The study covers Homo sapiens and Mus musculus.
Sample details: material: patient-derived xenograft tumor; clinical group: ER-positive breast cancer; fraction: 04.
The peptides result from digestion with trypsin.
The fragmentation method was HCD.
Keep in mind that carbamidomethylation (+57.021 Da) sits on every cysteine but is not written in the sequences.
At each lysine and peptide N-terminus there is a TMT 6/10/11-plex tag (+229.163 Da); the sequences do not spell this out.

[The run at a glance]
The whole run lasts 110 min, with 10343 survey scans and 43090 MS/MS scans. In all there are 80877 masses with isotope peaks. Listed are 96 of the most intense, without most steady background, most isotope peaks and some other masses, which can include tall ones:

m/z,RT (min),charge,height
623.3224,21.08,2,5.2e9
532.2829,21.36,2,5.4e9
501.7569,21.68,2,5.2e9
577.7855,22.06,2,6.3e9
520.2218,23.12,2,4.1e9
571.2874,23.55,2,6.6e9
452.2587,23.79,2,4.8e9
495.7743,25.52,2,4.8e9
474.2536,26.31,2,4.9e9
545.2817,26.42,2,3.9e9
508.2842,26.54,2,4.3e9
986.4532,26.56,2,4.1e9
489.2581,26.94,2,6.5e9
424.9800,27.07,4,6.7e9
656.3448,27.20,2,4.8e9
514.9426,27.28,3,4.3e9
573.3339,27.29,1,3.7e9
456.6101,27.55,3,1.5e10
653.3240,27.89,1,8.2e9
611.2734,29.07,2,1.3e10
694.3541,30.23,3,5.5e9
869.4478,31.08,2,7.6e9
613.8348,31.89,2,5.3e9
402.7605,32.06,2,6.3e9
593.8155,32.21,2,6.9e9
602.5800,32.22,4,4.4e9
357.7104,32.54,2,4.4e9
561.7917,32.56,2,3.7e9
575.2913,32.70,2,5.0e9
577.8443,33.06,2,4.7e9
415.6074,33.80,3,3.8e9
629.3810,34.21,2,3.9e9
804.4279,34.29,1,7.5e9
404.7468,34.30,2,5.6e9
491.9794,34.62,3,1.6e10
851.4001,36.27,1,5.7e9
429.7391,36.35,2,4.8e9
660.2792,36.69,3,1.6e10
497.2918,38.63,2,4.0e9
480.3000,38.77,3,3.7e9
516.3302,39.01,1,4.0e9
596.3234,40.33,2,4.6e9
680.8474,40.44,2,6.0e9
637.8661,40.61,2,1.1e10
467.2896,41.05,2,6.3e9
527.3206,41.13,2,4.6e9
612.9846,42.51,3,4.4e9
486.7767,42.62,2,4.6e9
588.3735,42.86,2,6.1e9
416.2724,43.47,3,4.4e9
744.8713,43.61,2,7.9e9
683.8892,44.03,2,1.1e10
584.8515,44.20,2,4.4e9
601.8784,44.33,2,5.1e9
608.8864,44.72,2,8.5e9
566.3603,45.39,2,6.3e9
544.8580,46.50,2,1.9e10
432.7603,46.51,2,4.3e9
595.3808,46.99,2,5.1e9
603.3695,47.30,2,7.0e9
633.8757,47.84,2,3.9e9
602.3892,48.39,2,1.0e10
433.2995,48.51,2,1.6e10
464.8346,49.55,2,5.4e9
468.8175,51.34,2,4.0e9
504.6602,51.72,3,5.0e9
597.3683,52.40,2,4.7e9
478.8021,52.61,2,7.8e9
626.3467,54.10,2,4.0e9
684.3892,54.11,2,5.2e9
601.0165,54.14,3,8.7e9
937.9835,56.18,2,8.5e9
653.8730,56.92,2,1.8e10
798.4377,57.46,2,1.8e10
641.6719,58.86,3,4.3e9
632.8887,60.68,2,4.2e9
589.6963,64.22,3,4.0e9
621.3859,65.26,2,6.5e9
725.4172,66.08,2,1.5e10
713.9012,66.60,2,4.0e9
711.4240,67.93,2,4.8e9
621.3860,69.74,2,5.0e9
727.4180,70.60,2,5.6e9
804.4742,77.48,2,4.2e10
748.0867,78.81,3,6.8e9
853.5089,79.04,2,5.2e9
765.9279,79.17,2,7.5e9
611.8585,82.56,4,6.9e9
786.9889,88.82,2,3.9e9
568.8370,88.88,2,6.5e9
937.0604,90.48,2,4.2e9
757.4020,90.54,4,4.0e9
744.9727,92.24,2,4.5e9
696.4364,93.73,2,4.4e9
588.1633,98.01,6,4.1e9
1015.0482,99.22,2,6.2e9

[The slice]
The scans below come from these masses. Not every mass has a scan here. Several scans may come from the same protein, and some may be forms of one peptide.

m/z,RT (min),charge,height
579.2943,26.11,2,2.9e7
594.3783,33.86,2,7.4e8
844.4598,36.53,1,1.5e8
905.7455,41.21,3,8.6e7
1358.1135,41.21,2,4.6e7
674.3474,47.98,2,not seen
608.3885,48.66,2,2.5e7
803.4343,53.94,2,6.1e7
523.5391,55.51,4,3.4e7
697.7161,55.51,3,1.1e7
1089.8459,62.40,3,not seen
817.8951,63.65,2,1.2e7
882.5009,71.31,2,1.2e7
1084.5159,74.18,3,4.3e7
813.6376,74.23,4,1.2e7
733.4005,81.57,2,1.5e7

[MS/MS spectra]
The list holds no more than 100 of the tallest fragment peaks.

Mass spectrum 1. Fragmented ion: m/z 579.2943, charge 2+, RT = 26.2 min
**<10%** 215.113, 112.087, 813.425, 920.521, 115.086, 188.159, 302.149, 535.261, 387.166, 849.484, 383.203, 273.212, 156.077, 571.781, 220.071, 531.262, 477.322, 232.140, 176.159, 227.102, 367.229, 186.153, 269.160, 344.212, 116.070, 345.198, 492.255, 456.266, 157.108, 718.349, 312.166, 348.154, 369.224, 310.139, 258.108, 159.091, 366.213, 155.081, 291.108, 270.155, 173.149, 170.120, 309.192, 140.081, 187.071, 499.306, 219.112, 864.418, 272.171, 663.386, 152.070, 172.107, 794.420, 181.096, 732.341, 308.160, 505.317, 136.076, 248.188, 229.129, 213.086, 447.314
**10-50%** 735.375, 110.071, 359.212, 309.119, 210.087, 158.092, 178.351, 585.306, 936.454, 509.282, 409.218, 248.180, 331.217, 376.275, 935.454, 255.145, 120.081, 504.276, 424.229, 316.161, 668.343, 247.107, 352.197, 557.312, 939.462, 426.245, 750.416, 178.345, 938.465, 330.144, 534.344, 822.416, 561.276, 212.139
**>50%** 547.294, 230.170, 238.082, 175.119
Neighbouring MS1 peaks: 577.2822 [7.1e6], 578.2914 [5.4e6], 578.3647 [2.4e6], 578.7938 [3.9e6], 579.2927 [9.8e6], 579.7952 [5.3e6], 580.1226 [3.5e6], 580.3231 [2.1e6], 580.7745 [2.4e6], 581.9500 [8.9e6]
Fragment annotation: 112.087 -> immonium R-NH3, 157.108 -> y1-H2O, 158.092 -> y1-NH3, 175.119 -> y1, 230.170 -> cleaved tag, 255.145 -> y2-NH3, 272.171 -> y2, 312.166 -> y3-NH3, 331.217 -> a1, 359.212 -> b1, 409.218 -> y4-NH3, 426.245 -> y4, 456.266 -> b2, 509.282 -> y5-CH4SO, 547.294 -> precursor-CH4SO++, 557.312 -> a3, 585.306 -> b3, 668.343 -> b4-CH4SO, 732.341 -> b4, 735.375 -> y7-CH4SO, 822.416 -> b6-CH4SO
Call: EPEM[+15.9949]PGPR (secure)

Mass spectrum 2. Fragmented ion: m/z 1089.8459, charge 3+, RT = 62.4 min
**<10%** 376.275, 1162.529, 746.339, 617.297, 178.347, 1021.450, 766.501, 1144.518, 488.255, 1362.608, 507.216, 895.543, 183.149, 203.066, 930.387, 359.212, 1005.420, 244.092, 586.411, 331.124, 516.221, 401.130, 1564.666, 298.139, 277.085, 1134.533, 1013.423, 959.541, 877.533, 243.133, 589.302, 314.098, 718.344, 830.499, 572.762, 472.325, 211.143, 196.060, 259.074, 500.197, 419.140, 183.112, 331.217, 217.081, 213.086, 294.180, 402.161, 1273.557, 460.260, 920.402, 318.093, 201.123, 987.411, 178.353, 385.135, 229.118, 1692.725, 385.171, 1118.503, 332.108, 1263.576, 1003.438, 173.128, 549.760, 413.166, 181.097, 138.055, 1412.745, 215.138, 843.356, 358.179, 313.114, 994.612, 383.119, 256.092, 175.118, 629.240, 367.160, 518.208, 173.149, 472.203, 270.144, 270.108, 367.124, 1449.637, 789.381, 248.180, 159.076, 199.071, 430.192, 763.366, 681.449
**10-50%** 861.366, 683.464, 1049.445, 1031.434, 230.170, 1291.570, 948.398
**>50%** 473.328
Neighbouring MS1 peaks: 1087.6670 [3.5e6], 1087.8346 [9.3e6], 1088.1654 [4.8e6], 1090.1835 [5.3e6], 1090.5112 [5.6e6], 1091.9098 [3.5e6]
Fragment annotation: 159.076 -> internal-AS, 173.128 -> internal-TV-CO, 183.112 -> internal-TV-H2O, 183.149 -> internal-PL-CO, 199.071 -> internal-DT-H2O, 201.123 -> internal-TV, 203.066 -> internal-DS, 211.143 -> internal-PL, 215.138 -> internal-TI, 217.081 -> internal-DT, 229.118 -> internal-VE, 230.170 -> cleaved tag, 243.133 -> internal-IE, 244.092 -> internal-DQ, 259.074 -> internal-EM[+15.9949]-H2O, 277.085 -> internal-EM[+15.9949], 313.114 -> internal-SDQ-H2O, 314.098 -> internal-EDS-H2O, 318.093 -> internal-SDD, 331.124 -> internal-SDQ, 331.217 -> a1, 332.108 -> internal-EDS, 358.179 -> internal-M[+15.9949]PL, 359.212 -> b1, 376.275 -> y1, 402.161 -> internal-ASDQ, 419.140 -> internal-SDDT, 430.192 -> internal-SDQV, 460.260 -> a2, 473.328 -> y2, 488.255 -> b2, 586.411 -> y3, 589.302 -> a3, 617.297 -> b3, 683.464 -> y4, 718.344 -> a4, 746.339 -> b4, 766.501 -> y5-CH4SO, 830.499 -> y5, 843.356 -> b5-H2O, 861.366 -> b5, 895.543 -> y6-CH4SO, 920.402 -> a6, 930.387 -> b6-H2O, 948.398 -> b6, 959.541 -> y6, 994.612 -> y7-CH4SO, 1021.450 -> a7, 1031.434 -> b7-H2O, 1049.445 -> b7, 1134.533 -> a8, 1144.518 -> b8-H2O, 1162.529 -> b8, 1263.576 -> a9, 1273.557 -> b9-H2O, 1291.570 -> b9, 1362.608 -> b10, 1412.745 -> y11-CH4SO, 1449.637 -> b11, 1564.666 -> b12, 1692.725 -> b13
Call: EEEEDSTIEASDQVSDDTVEM[+15.9949]PLPK (secure)

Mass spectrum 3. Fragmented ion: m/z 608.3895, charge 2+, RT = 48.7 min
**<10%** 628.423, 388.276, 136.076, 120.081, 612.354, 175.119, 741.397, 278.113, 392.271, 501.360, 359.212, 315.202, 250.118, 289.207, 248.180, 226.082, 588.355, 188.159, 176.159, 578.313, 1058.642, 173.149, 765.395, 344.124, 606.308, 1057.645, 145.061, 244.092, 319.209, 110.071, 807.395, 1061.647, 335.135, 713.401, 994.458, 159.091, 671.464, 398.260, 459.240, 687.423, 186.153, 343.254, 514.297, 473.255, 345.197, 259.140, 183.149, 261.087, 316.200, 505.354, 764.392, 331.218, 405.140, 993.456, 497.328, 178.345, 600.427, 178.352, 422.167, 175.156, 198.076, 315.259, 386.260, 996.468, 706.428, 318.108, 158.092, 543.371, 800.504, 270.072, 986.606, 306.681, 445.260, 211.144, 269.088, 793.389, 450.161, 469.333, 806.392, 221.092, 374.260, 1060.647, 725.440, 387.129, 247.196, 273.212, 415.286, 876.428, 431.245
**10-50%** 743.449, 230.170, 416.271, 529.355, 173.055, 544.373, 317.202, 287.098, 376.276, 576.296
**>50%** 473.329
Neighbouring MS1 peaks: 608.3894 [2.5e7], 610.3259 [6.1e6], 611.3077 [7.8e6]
Fragment annotation: 230.170 -> cleaved tag, 289.207 -> a1, 317.202 -> b1, 376.276 -> y1, 388.276 -> a2, 398.260 -> b2-H2O, 416.271 -> b2, 473.329 -> y2, 501.360 -> a3, 529.355 -> b3, 588.355 -> y3, 600.427 -> a4, 628.423 -> b4, 687.423 -> y4, 725.440 -> b5-H2O, 743.449 -> b5, 800.504 -> y5
Call: SVIVDPK (secure)

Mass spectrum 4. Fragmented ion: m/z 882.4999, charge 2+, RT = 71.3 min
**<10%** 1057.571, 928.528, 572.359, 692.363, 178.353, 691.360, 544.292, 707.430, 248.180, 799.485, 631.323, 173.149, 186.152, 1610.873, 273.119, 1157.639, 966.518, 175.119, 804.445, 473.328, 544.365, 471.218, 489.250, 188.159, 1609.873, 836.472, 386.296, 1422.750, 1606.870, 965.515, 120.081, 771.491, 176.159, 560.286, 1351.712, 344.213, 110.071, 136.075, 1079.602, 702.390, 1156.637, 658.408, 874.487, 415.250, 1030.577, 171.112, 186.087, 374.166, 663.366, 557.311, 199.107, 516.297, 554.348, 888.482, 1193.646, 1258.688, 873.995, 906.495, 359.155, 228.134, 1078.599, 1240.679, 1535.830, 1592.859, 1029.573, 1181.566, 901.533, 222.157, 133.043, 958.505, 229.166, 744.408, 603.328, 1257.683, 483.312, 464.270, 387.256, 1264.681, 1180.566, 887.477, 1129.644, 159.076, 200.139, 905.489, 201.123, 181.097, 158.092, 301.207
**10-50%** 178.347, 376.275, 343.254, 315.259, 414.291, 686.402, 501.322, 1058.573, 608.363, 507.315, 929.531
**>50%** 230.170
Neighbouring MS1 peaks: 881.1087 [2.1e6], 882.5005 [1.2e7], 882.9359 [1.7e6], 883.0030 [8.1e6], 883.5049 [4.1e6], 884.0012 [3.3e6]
Fragment annotation: 230.170 -> cleaved tag, 273.119 -> internal-SAN, 315.259 -> a1, 343.254 -> b1, 376.275 -> y1, 386.296 -> a2, 414.291 -> b2, 473.328 -> a3, 483.312 -> b3-H2O, 501.322 -> b3, 507.315 -> y2, 544.365 -> a4, 554.348 -> b4-H2O, 572.359 -> b4, 608.363 -> y3, 658.408 -> a5, 686.402 -> b5, 707.430 -> y4, 771.491 -> a6, 799.485 -> b6, 836.472 -> y5, 873.995 -> precursor-NH3++, 928.528 -> b7, 929.531 -> b7 isotope, 965.515 -> y6, 1029.573 -> a8, 1030.577 -> a8 isotope, 1057.571 -> b8, 1078.599 -> y7, 1156.637 -> b9, 1257.683 -> b10, 1258.688 -> b10 isotope
Call: LASANLEEVTMK (secure)

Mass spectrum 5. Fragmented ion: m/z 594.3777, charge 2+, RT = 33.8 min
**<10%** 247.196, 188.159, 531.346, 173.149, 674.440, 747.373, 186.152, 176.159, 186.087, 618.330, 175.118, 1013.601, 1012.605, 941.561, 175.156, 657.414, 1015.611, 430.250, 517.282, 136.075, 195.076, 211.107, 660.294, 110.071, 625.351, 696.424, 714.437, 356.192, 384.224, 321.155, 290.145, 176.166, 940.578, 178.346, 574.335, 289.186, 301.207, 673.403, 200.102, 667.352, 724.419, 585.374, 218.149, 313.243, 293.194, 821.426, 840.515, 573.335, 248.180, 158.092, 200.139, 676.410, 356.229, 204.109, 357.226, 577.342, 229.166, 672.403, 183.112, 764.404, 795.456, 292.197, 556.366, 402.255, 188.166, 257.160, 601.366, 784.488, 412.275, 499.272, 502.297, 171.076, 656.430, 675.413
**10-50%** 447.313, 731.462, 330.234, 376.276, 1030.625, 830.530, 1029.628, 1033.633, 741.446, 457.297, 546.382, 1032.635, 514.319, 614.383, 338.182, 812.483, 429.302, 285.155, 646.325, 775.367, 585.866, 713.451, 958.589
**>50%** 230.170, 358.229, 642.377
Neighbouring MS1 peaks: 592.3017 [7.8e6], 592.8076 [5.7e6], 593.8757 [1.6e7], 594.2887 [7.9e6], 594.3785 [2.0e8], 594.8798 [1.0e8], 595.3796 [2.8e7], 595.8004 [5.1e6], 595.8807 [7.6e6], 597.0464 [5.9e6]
Fragment annotation: 158.092 -> internal-GQ-CO, 186.087 -> internal-GQ, 230.170 -> cleaved tag, 285.155 -> internal-VGQ, 330.234 -> a1, 356.192 -> internal-GQVA, 358.229 -> b1, 376.276 -> y1, 384.224 -> internal-VGQV, 429.302 -> a2, 447.313 -> y2, 457.297 -> b2, 514.319 -> b3, 546.382 -> y3, 585.374 -> precursor-H2O++, 585.866 -> precursor-NH3++, 614.383 -> a4, 625.351 -> b4-NH3, 642.377 -> b4, 656.430 -> y4-H2O, 657.414 -> y4-NH3, 674.440 -> y4, 713.451 -> a5, 714.437 -> y5-NH3, 724.419 -> b5-NH3, 731.462 -> y5, 741.446 -> b5, 784.488 -> a6, 795.456 -> b6-NH3, 812.483 -> b6, 830.530 -> y6
Call: QVGQVAK (secure)

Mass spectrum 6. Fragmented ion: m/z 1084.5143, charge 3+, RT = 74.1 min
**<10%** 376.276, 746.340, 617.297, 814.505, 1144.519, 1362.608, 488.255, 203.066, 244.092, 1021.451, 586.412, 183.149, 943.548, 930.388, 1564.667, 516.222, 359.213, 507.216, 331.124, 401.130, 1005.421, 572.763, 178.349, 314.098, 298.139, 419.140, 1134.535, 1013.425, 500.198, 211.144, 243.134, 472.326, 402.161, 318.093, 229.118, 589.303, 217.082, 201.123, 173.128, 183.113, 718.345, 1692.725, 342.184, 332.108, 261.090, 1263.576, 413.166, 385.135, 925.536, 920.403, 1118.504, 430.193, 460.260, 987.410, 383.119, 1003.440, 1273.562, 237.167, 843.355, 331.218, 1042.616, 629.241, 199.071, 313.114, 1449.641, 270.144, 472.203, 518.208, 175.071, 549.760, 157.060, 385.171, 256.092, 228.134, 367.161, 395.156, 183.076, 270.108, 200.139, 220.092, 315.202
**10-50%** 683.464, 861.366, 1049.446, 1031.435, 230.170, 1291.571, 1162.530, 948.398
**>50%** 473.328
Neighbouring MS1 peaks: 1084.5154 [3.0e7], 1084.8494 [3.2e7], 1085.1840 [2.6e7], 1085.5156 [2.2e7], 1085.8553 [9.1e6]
Relative to scan 2, this peptide measures about 15.99 Da lighter. Shared peaks include scan 2's b10, b11, b12, b13, y1, y2, y3 and y4. Moved by the same mass: scan 2's y5 to 814.505, y6 to 943.548.
Fragment annotation: 173.128 -> internal-TV-CO, 175.071 -> internal-DS-CO, 183.113 -> internal-TV-H2O, 183.149 -> internal-PL-CO, 199.071 -> internal-DT-H2O, 200.139 -> internal-QV-CO, 201.123 -> internal-TV, 203.066 -> internal-DS, 211.144 -> internal-PL, 217.082 -> internal-DT, 228.134 -> internal-QV, 229.118 -> internal-VE, 230.170 -> cleaved tag, 237.167 -> y2++, 243.134 -> internal-IE, 244.092 -> internal-DQ, 261.090 -> internal-EM, 313.114 -> internal-SDQ-H2O, 314.098 -> internal-EDS-H2O, 318.093 -> internal-SDD, 331.124 -> internal-SDQ, 331.218 -> a1, 332.108 -> internal-EDS, 342.184 -> internal-MPL, 359.213 -> b1, 376.276 -> y1, 402.161 -> internal-ASDQ, 419.140 -> internal-SDDT, 430.193 -> internal-SDQV, 460.260 -> a2, 473.328 -> y2, 488.255 -> b2, 586.412 -> y3, 589.303 -> a3, 617.297 -> b3, 683.464 -> y4, 718.345 -> a4, 746.340 -> b4, 814.505 -> y5, 843.355 -> b5-H2O, 861.366 -> b5, 920.403 -> a6, 925.536 -> y6-H2O, 930.388 -> b6-H2O, 943.548 -> y6, 948.398 -> b6, 1021.451 -> a7, 1031.435 -> b7-H2O, 1042.616 -> y7, 1049.446 -> b7, 1134.535 -> a8, 1144.519 -> b8-H2O, 1162.530 -> b8, 1263.576 -> a9, 1273.562 -> b9-H2O, 1291.571 -> b9, 1362.608 -> b10, 1449.641 -> b11, 1564.667 -> b12, 1692.725 -> b13
Call: EEEEDSTIEASDQVSDDTVEMPLPK (secure)

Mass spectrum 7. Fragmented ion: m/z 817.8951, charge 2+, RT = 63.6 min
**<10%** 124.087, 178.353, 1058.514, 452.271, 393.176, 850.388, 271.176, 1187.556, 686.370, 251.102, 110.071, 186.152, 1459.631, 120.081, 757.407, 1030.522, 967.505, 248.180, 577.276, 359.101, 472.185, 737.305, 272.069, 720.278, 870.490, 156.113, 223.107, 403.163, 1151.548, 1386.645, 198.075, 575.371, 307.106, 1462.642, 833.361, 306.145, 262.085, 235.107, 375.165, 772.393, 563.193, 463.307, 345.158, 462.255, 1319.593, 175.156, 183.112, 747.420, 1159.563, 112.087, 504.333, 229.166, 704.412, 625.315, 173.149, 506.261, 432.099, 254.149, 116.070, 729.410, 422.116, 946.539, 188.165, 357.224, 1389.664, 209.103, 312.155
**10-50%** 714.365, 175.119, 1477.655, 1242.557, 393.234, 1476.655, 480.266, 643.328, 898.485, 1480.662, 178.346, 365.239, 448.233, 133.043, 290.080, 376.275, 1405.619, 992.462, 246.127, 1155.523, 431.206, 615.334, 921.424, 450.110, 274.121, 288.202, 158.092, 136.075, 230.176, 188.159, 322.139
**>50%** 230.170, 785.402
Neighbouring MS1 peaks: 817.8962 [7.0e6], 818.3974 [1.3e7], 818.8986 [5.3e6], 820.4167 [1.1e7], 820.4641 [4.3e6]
Fragment annotation: 112.087 -> immonium R-NH3, 133.043 -> immonium C(cam), 136.075 -> immonium Y, 158.092 -> y1-NH3, 175.119 -> y1, 223.107 -> internal-SY-CO, 230.170 -> cleaved tag, 235.107 -> internal-YA, 246.127 -> internal-LC-CO, 251.102 -> internal-SY, 262.085 -> internal-CE-CO, 271.176 -> y2-NH3, 272.069 -> internal-CE-H2O, 274.121 -> internal-LC, 288.202 -> y2, 290.080 -> internal-CE, 306.145 -> internal-YAA, 322.139 -> internal-SYA, 345.158 -> internal-ALC, 365.239 -> a1, 393.176 -> internal-SYAA, 393.234 -> b1, 403.163 -> internal-LCE, 431.206 -> y3-NH3, 432.099 -> internal-CEC-H2O, 448.233 -> y3, 450.110 -> internal-CEC, 452.271 -> a2, 462.255 -> b2-H2O, 480.266 -> b2, 563.193 -> internal-LCEC, 577.276 -> y4, 615.334 -> a3, 625.315 -> b3-H2O, 643.328 -> b3, 686.370 -> a4, 714.365 -> b4, 720.278 -> y5-NH3, 737.305 -> y5, 757.407 -> a5, 785.402 -> b5, 833.361 -> y6-NH3, 850.388 -> y6, 870.490 -> a6, 898.485 -> b6, 921.424 -> y7, 992.462 -> y8, 1030.522 -> a7, 1058.514 -> b7, 1155.523 -> y9, 1159.563 -> a8, 1187.556 -> b8, 1242.557 -> y10
Call: YSYAALCECLR (secure)

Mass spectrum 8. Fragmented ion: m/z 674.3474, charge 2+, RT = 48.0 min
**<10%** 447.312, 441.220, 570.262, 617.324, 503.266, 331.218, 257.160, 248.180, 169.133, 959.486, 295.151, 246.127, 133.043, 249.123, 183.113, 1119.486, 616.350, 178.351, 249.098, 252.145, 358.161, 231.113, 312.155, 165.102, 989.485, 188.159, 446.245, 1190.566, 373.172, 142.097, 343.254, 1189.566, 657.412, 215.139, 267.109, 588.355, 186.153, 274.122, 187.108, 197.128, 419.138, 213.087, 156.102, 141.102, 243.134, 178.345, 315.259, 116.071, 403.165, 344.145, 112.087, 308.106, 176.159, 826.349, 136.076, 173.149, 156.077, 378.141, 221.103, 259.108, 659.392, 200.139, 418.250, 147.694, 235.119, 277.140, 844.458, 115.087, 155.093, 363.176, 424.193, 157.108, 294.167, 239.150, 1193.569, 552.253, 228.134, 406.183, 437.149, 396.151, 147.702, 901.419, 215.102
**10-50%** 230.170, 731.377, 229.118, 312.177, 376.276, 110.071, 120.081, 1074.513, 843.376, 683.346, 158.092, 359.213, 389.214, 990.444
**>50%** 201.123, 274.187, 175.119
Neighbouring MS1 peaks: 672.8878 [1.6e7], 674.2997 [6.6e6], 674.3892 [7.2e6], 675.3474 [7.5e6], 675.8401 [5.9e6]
Fragment annotation: 112.087 -> immonium R-NH3, 157.108 -> y1-H2O, 158.092 -> y1-NH3, 175.119 -> y1, 230.170 -> cleaved tag, 257.160 -> y2-NH3, 274.187 -> y2, 331.218 -> a1, 344.145 -> internal-DID, 359.213 -> b1, 373.172 -> internal-SGLD, 389.214 -> y3, 418.250 -> a2, 446.245 -> b2, 503.266 -> b3, 588.355 -> a4, 616.350 -> b4, 617.324 -> y5, 731.377 -> b5, 844.458 -> b6, 959.486 -> b7, 989.485 -> y9, 1074.513 -> b8
Call: ESGLDIDDVR (secure)

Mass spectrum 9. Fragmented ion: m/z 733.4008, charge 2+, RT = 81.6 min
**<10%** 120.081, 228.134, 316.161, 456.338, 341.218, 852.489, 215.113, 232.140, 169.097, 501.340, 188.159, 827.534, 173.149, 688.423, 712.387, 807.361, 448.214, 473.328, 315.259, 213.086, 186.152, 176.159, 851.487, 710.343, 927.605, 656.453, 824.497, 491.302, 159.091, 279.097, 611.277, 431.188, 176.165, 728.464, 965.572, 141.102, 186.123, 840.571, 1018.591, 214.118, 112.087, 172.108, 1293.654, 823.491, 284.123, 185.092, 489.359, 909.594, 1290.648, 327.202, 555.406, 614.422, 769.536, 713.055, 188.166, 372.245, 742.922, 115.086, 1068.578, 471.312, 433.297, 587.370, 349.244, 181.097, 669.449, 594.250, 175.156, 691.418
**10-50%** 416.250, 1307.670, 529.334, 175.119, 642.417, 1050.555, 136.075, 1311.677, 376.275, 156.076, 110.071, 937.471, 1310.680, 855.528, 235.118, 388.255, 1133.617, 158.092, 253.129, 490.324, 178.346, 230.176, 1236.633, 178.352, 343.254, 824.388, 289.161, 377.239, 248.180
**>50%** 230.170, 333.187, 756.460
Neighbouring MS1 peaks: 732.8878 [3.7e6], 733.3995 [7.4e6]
Fragment annotation: 112.087 -> immonium R-NH3, 136.075 -> immonium Y, 158.092 -> y1-NH3, 159.091 -> immonium W, 175.119 -> y1, 186.123 -> internal-NV-CO, 214.118 -> internal-NV, 215.113 -> y2-NH3, 228.134 -> internal-LN, 230.170 -> cleaved tag, 232.140 -> y2, 279.097 -> internal-YD, 316.161 -> y3-NH3, 327.202 -> internal-LNV, 333.187 -> y3, 341.218 -> internal-LLN, 388.255 -> a1, 416.250 -> b1, 431.188 -> y4-NH3, 448.214 -> y4, 501.340 -> a2, 529.334 -> b2, 594.250 -> y5-NH3, 611.277 -> y5, 614.422 -> a3, 642.417 -> b3, 710.343 -> y6, 728.464 -> a4, 756.460 -> b4, 807.361 -> y7-NH3, 824.388 -> y7, 827.534 -> a5, 855.528 -> b5, 937.471 -> y8, 1018.591 -> b6, 1050.555 -> y9, 1133.617 -> b7
Call: WLLNVYDTGR (secure)

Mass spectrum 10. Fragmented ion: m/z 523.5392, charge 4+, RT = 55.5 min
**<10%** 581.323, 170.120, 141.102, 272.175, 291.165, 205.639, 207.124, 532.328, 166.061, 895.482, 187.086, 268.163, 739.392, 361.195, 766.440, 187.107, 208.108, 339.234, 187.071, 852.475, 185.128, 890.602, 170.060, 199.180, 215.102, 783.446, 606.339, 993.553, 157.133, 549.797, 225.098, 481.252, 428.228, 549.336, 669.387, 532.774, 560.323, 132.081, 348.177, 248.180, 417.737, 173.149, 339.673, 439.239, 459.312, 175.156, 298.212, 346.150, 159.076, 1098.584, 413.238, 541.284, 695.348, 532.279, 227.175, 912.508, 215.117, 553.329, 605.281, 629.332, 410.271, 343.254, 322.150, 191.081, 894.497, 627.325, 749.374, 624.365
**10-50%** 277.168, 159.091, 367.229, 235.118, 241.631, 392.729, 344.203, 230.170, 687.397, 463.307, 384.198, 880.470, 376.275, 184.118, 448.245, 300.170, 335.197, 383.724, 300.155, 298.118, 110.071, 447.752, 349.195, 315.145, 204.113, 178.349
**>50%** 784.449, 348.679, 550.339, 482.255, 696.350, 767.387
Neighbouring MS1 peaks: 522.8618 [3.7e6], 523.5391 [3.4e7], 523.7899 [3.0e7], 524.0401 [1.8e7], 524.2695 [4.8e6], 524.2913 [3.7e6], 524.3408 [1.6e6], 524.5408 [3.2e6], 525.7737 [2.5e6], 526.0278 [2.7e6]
Fragment annotation: 110.071 -> immonium H, 157.133 -> internal-AL-CO, 159.076 -> internal-DA-CO, 159.091 -> immonium W, 184.118 -> b1++, 185.128 -> internal-AL, 187.071 -> internal-DA, 187.107 -> internal-DV-CO, 199.180 -> internal-LL-CO, 207.124 -> internal-PH-CO, 215.102 -> internal-DV, 225.098 -> internal-HS, 227.175 -> internal-LL, 230.170 -> cleaved tag, 235.118 -> internal-PH, 241.631 -> b2++, 272.175 -> internal-LW-CO, 291.165 -> b3++, 298.212 -> internal-ALL, 300.155 -> internal-DAL, 300.170 -> internal-LW, 315.145 -> internal-WQ, 322.150 -> internal-PHS, 335.197 -> y4-H2O++, 339.234 -> a1, 339.673 -> b4-H2O++, 344.203 -> y4++, 348.679 -> b4++, 367.229 -> b1, 376.275 -> y1, 383.724 -> y5-H2O++, 384.198 -> b5++, 392.729 -> y5++, 413.238 -> internal-DALL, 428.228 -> internal-LWQ, 447.752 -> y6-H2O++, 448.245 -> y6-NH3++, 463.307 -> y2, 482.255 -> b2, 532.328 -> y3-H2O, 541.284 -> y7-NH3++, 549.797 -> y7++, 550.339 -> y3, 553.329 -> a3, 581.323 -> b3, 606.339 -> y8++, 669.387 -> y4-H2O, 687.397 -> y4, 696.350 -> b4, 739.392 -> a5, 749.374 -> b5-H2O, 766.440 -> y5-H2O, 767.387 -> b5, 784.449 -> y5, 852.475 -> a6, 880.470 -> b6, 894.497 -> y6-H2O, 895.482 -> y6-NH3, 912.508 -> y6, 993.553 -> b7, 1098.584 -> y7
Call: HDVDALLWQPHSSK (secure)

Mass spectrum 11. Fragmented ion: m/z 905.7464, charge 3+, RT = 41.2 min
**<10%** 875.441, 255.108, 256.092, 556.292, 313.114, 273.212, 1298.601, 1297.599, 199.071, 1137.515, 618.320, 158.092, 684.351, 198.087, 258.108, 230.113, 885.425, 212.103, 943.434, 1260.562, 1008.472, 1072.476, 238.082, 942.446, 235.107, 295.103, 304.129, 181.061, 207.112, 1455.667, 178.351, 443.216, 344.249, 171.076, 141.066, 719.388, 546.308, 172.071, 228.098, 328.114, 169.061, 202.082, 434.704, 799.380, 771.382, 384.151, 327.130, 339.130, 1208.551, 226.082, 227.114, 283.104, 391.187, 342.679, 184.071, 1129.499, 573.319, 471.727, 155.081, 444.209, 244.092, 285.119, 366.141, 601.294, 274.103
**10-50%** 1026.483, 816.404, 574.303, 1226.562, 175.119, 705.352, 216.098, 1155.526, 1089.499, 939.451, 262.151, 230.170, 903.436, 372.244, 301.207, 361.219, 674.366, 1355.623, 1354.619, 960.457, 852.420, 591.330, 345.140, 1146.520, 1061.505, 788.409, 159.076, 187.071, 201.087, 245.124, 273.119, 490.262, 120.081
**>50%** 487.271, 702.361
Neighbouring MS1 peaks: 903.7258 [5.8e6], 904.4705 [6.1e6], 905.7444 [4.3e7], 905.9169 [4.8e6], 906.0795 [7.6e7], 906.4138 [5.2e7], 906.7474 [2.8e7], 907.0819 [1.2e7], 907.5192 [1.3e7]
Fragment annotation: 120.081 -> immonium F, 141.066 -> internal-TG-H2O, 158.092 -> y1-NH3, 159.076 -> internal-TG, 172.071 -> internal-GN, 175.119 -> y1, 184.071 -> internal-NS-H2O, 187.071 -> internal-AD, 198.087 -> internal-SQ-H2O, 201.087 -> internal-AE, 202.082 -> internal-NS, 207.112 -> internal-SF-CO, 212.103 -> internal-TGA-H2O, 216.098 -> internal-SQ, 226.082 -> internal-GEG-H2O, 230.113 -> internal-TGA, 230.170 -> cleaved tag, 235.107 -> internal-SF, 244.092 -> internal-GEG, 245.124 -> y2-NH3, 255.108 -> internal-GNT-H2O, 256.092 -> internal-ADS-H2O, 258.108 -> internal-QE, 262.151 -> y2, 273.119 -> internal-GNT, 273.212 -> a1, 274.103 -> internal-ADS, 301.207 -> b1, 327.130 -> internal-SQE-H2O, 344.249 -> a2, 345.140 -> internal-SQE, 361.219 -> y3, 372.244 -> b2, 444.209 -> internal-SQEV, 487.271 -> b3, 490.262 -> y4, 546.308 -> a4, 556.292 -> b4-H2O, 574.303 -> b4, 601.294 -> y5-NH3, 618.320 -> y5, 674.366 -> a5, 684.351 -> b5-H2O, 702.361 -> b5, 705.352 -> y6, 788.409 -> a6, 799.380 -> b6-NH3, 816.404 -> b6, 852.420 -> y7, 875.441 -> a7, 885.425 -> b7-H2O, 903.436 -> b7, 939.451 -> y8, 942.446 -> b8-H2O, 943.434 -> b8-NH3, 960.457 -> b8, 1008.472 -> y9-H2O, 1026.483 -> y9, 1061.505 -> a9, 1072.476 -> b9-NH3, 1089.499 -> b9, 1129.499 -> b10-NH3, 1137.515 -> y10-H2O, 1146.520 -> b10, 1155.526 -> y10, 1208.551 -> y11-H2O, 1226.562 -> y11, 1260.562 -> b11, 1297.599 -> y12, 1298.601 -> y12 isotope, 1354.619 -> y13, 1355.623 -> y13 isotope, 1455.667 -> y14
Call: AADSQNSGEGNTGAAESSFSQEVSR (secure)

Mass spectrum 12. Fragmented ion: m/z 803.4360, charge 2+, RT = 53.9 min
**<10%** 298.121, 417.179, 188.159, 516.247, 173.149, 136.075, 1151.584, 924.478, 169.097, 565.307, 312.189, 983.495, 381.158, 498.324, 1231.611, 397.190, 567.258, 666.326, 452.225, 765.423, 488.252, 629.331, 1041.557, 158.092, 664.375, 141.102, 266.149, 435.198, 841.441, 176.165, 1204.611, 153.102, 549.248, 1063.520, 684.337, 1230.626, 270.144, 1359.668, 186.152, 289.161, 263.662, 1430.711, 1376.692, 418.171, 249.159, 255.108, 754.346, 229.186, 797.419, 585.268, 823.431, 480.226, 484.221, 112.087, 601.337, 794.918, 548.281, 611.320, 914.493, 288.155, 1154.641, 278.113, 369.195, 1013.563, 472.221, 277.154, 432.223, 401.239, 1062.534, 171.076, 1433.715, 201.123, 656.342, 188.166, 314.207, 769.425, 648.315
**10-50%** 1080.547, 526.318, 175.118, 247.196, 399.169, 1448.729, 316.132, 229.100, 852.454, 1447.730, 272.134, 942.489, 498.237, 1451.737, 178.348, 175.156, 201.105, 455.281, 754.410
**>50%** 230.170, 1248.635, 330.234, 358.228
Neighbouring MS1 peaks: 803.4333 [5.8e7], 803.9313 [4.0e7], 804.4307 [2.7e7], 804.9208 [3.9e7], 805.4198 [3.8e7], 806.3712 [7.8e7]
Fragment annotation: 112.087 -> immonium R-NH3, 136.075 -> immonium Y, 141.102 -> internal-PA-CO, 158.092 -> y1-NH3, 169.097 -> internal-PA, 175.118 -> y1, 201.105 -> internal-PM-CO, 201.123 -> internal-TV, 229.100 -> internal-PM, 230.170 -> cleaved tag, 249.159 -> internal-LY-CO, 266.149 -> internal-PAP, 270.144 -> internal-STV-H2O, 272.134 -> y2-NH3, 277.154 -> internal-LY, 278.113 -> internal-YN, 288.155 -> internal-STV, 289.161 -> y2, 298.121 -> internal-PMS-H2O, 314.207 -> internal-TVL, 316.132 -> internal-PMS, 330.234 -> a1, 358.228 -> b1, 397.190 -> internal-PAPM, 401.239 -> internal-STVL, 417.179 -> internal-PMST, 435.198 -> y3-NH3, 452.225 -> y3, 455.281 -> b2, 484.221 -> internal-PAPMS, 498.324 -> a3, 516.247 -> internal-PMSTV, 526.318 -> b3, 548.281 -> y4-NH3, 565.307 -> y4, 585.268 -> internal-PAPMST, 629.331 -> internal-PMSTVL, 664.375 -> y5, 754.410 -> b5, 765.423 -> y6, 794.918 -> precursor-NH3++, 823.431 -> b6-H2O, 841.441 -> b6, 852.454 -> y7, 914.493 -> a7, 924.478 -> b7-H2O, 942.489 -> b7, 983.495 -> y8, 1013.563 -> a8, 1041.557 -> b8, 1062.534 -> y9-H2O, 1063.520 -> y9-NH3, 1080.547 -> y9, 1151.584 -> y10, 1154.641 -> b9, 1230.626 -> y11-H2O, 1231.611 -> y11-NH3, 1248.635 -> y11
Call: QPAPMSTVLYNR (secure)

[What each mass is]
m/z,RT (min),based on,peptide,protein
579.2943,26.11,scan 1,EPEM[+15.9949]PGPR,DEK
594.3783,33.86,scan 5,QVGQVAK,NUDCD1
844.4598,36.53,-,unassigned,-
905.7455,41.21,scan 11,AADSQNSGEGNTGAAESSFSQEVSR,TPR
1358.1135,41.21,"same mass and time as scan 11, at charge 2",AADSQNSGEGNTGAAESSFSQEVSR,TPR
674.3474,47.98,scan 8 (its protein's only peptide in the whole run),ESGLDIDDVR,TOB1 (rests on one peptide)
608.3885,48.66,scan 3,SVIVDPK,NUDCD1
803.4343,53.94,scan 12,QPAPMSTVLYNR,NUDCD1
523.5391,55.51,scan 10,HDVDALLWQPHSSK,NUDCD1
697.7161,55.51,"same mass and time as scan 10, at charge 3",HDVDALLWQPHSSK,NUDCD1
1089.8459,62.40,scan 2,EEEEDSTIEASDQVSDDTVEM[+15.9949]PLPK,TPR
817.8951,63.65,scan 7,YSYAALCECLR,NUDCD1
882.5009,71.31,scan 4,LASANLEEVTMK,DEK
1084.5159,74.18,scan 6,EEEEDSTIEASDQVSDDTVEMPLPK,TPR
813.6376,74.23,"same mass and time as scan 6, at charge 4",EEEEDSTIEASDQVSDDTVEMPLPK,TPR
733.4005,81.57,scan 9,WLLNVYDTGR,UTRN (or a close relative)

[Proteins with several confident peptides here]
- Scans 1 and 4: 2 peptides of Protein DEK (DEK, P35659, Homo sapiens). These scans cover residues 22-29 and 333-344 of its 375 residues.
- Scans 2, 6 and 11: 2 peptides of Nucleoprotein TPR (TPR, P12270, Homo sapiens). These scans cover residues 1833-1857 and 2031-2055 of its 2363 residues.
- Scans 3, 5, 7, 10 and 12: 5 peptides of NudC domain-containing protein 1 (NUDCD1, Q96RS6, Homo sapiens). These scans cover residues 444-450, 459-472, 505-515, 522-533 and 538-544 of its 583 residues.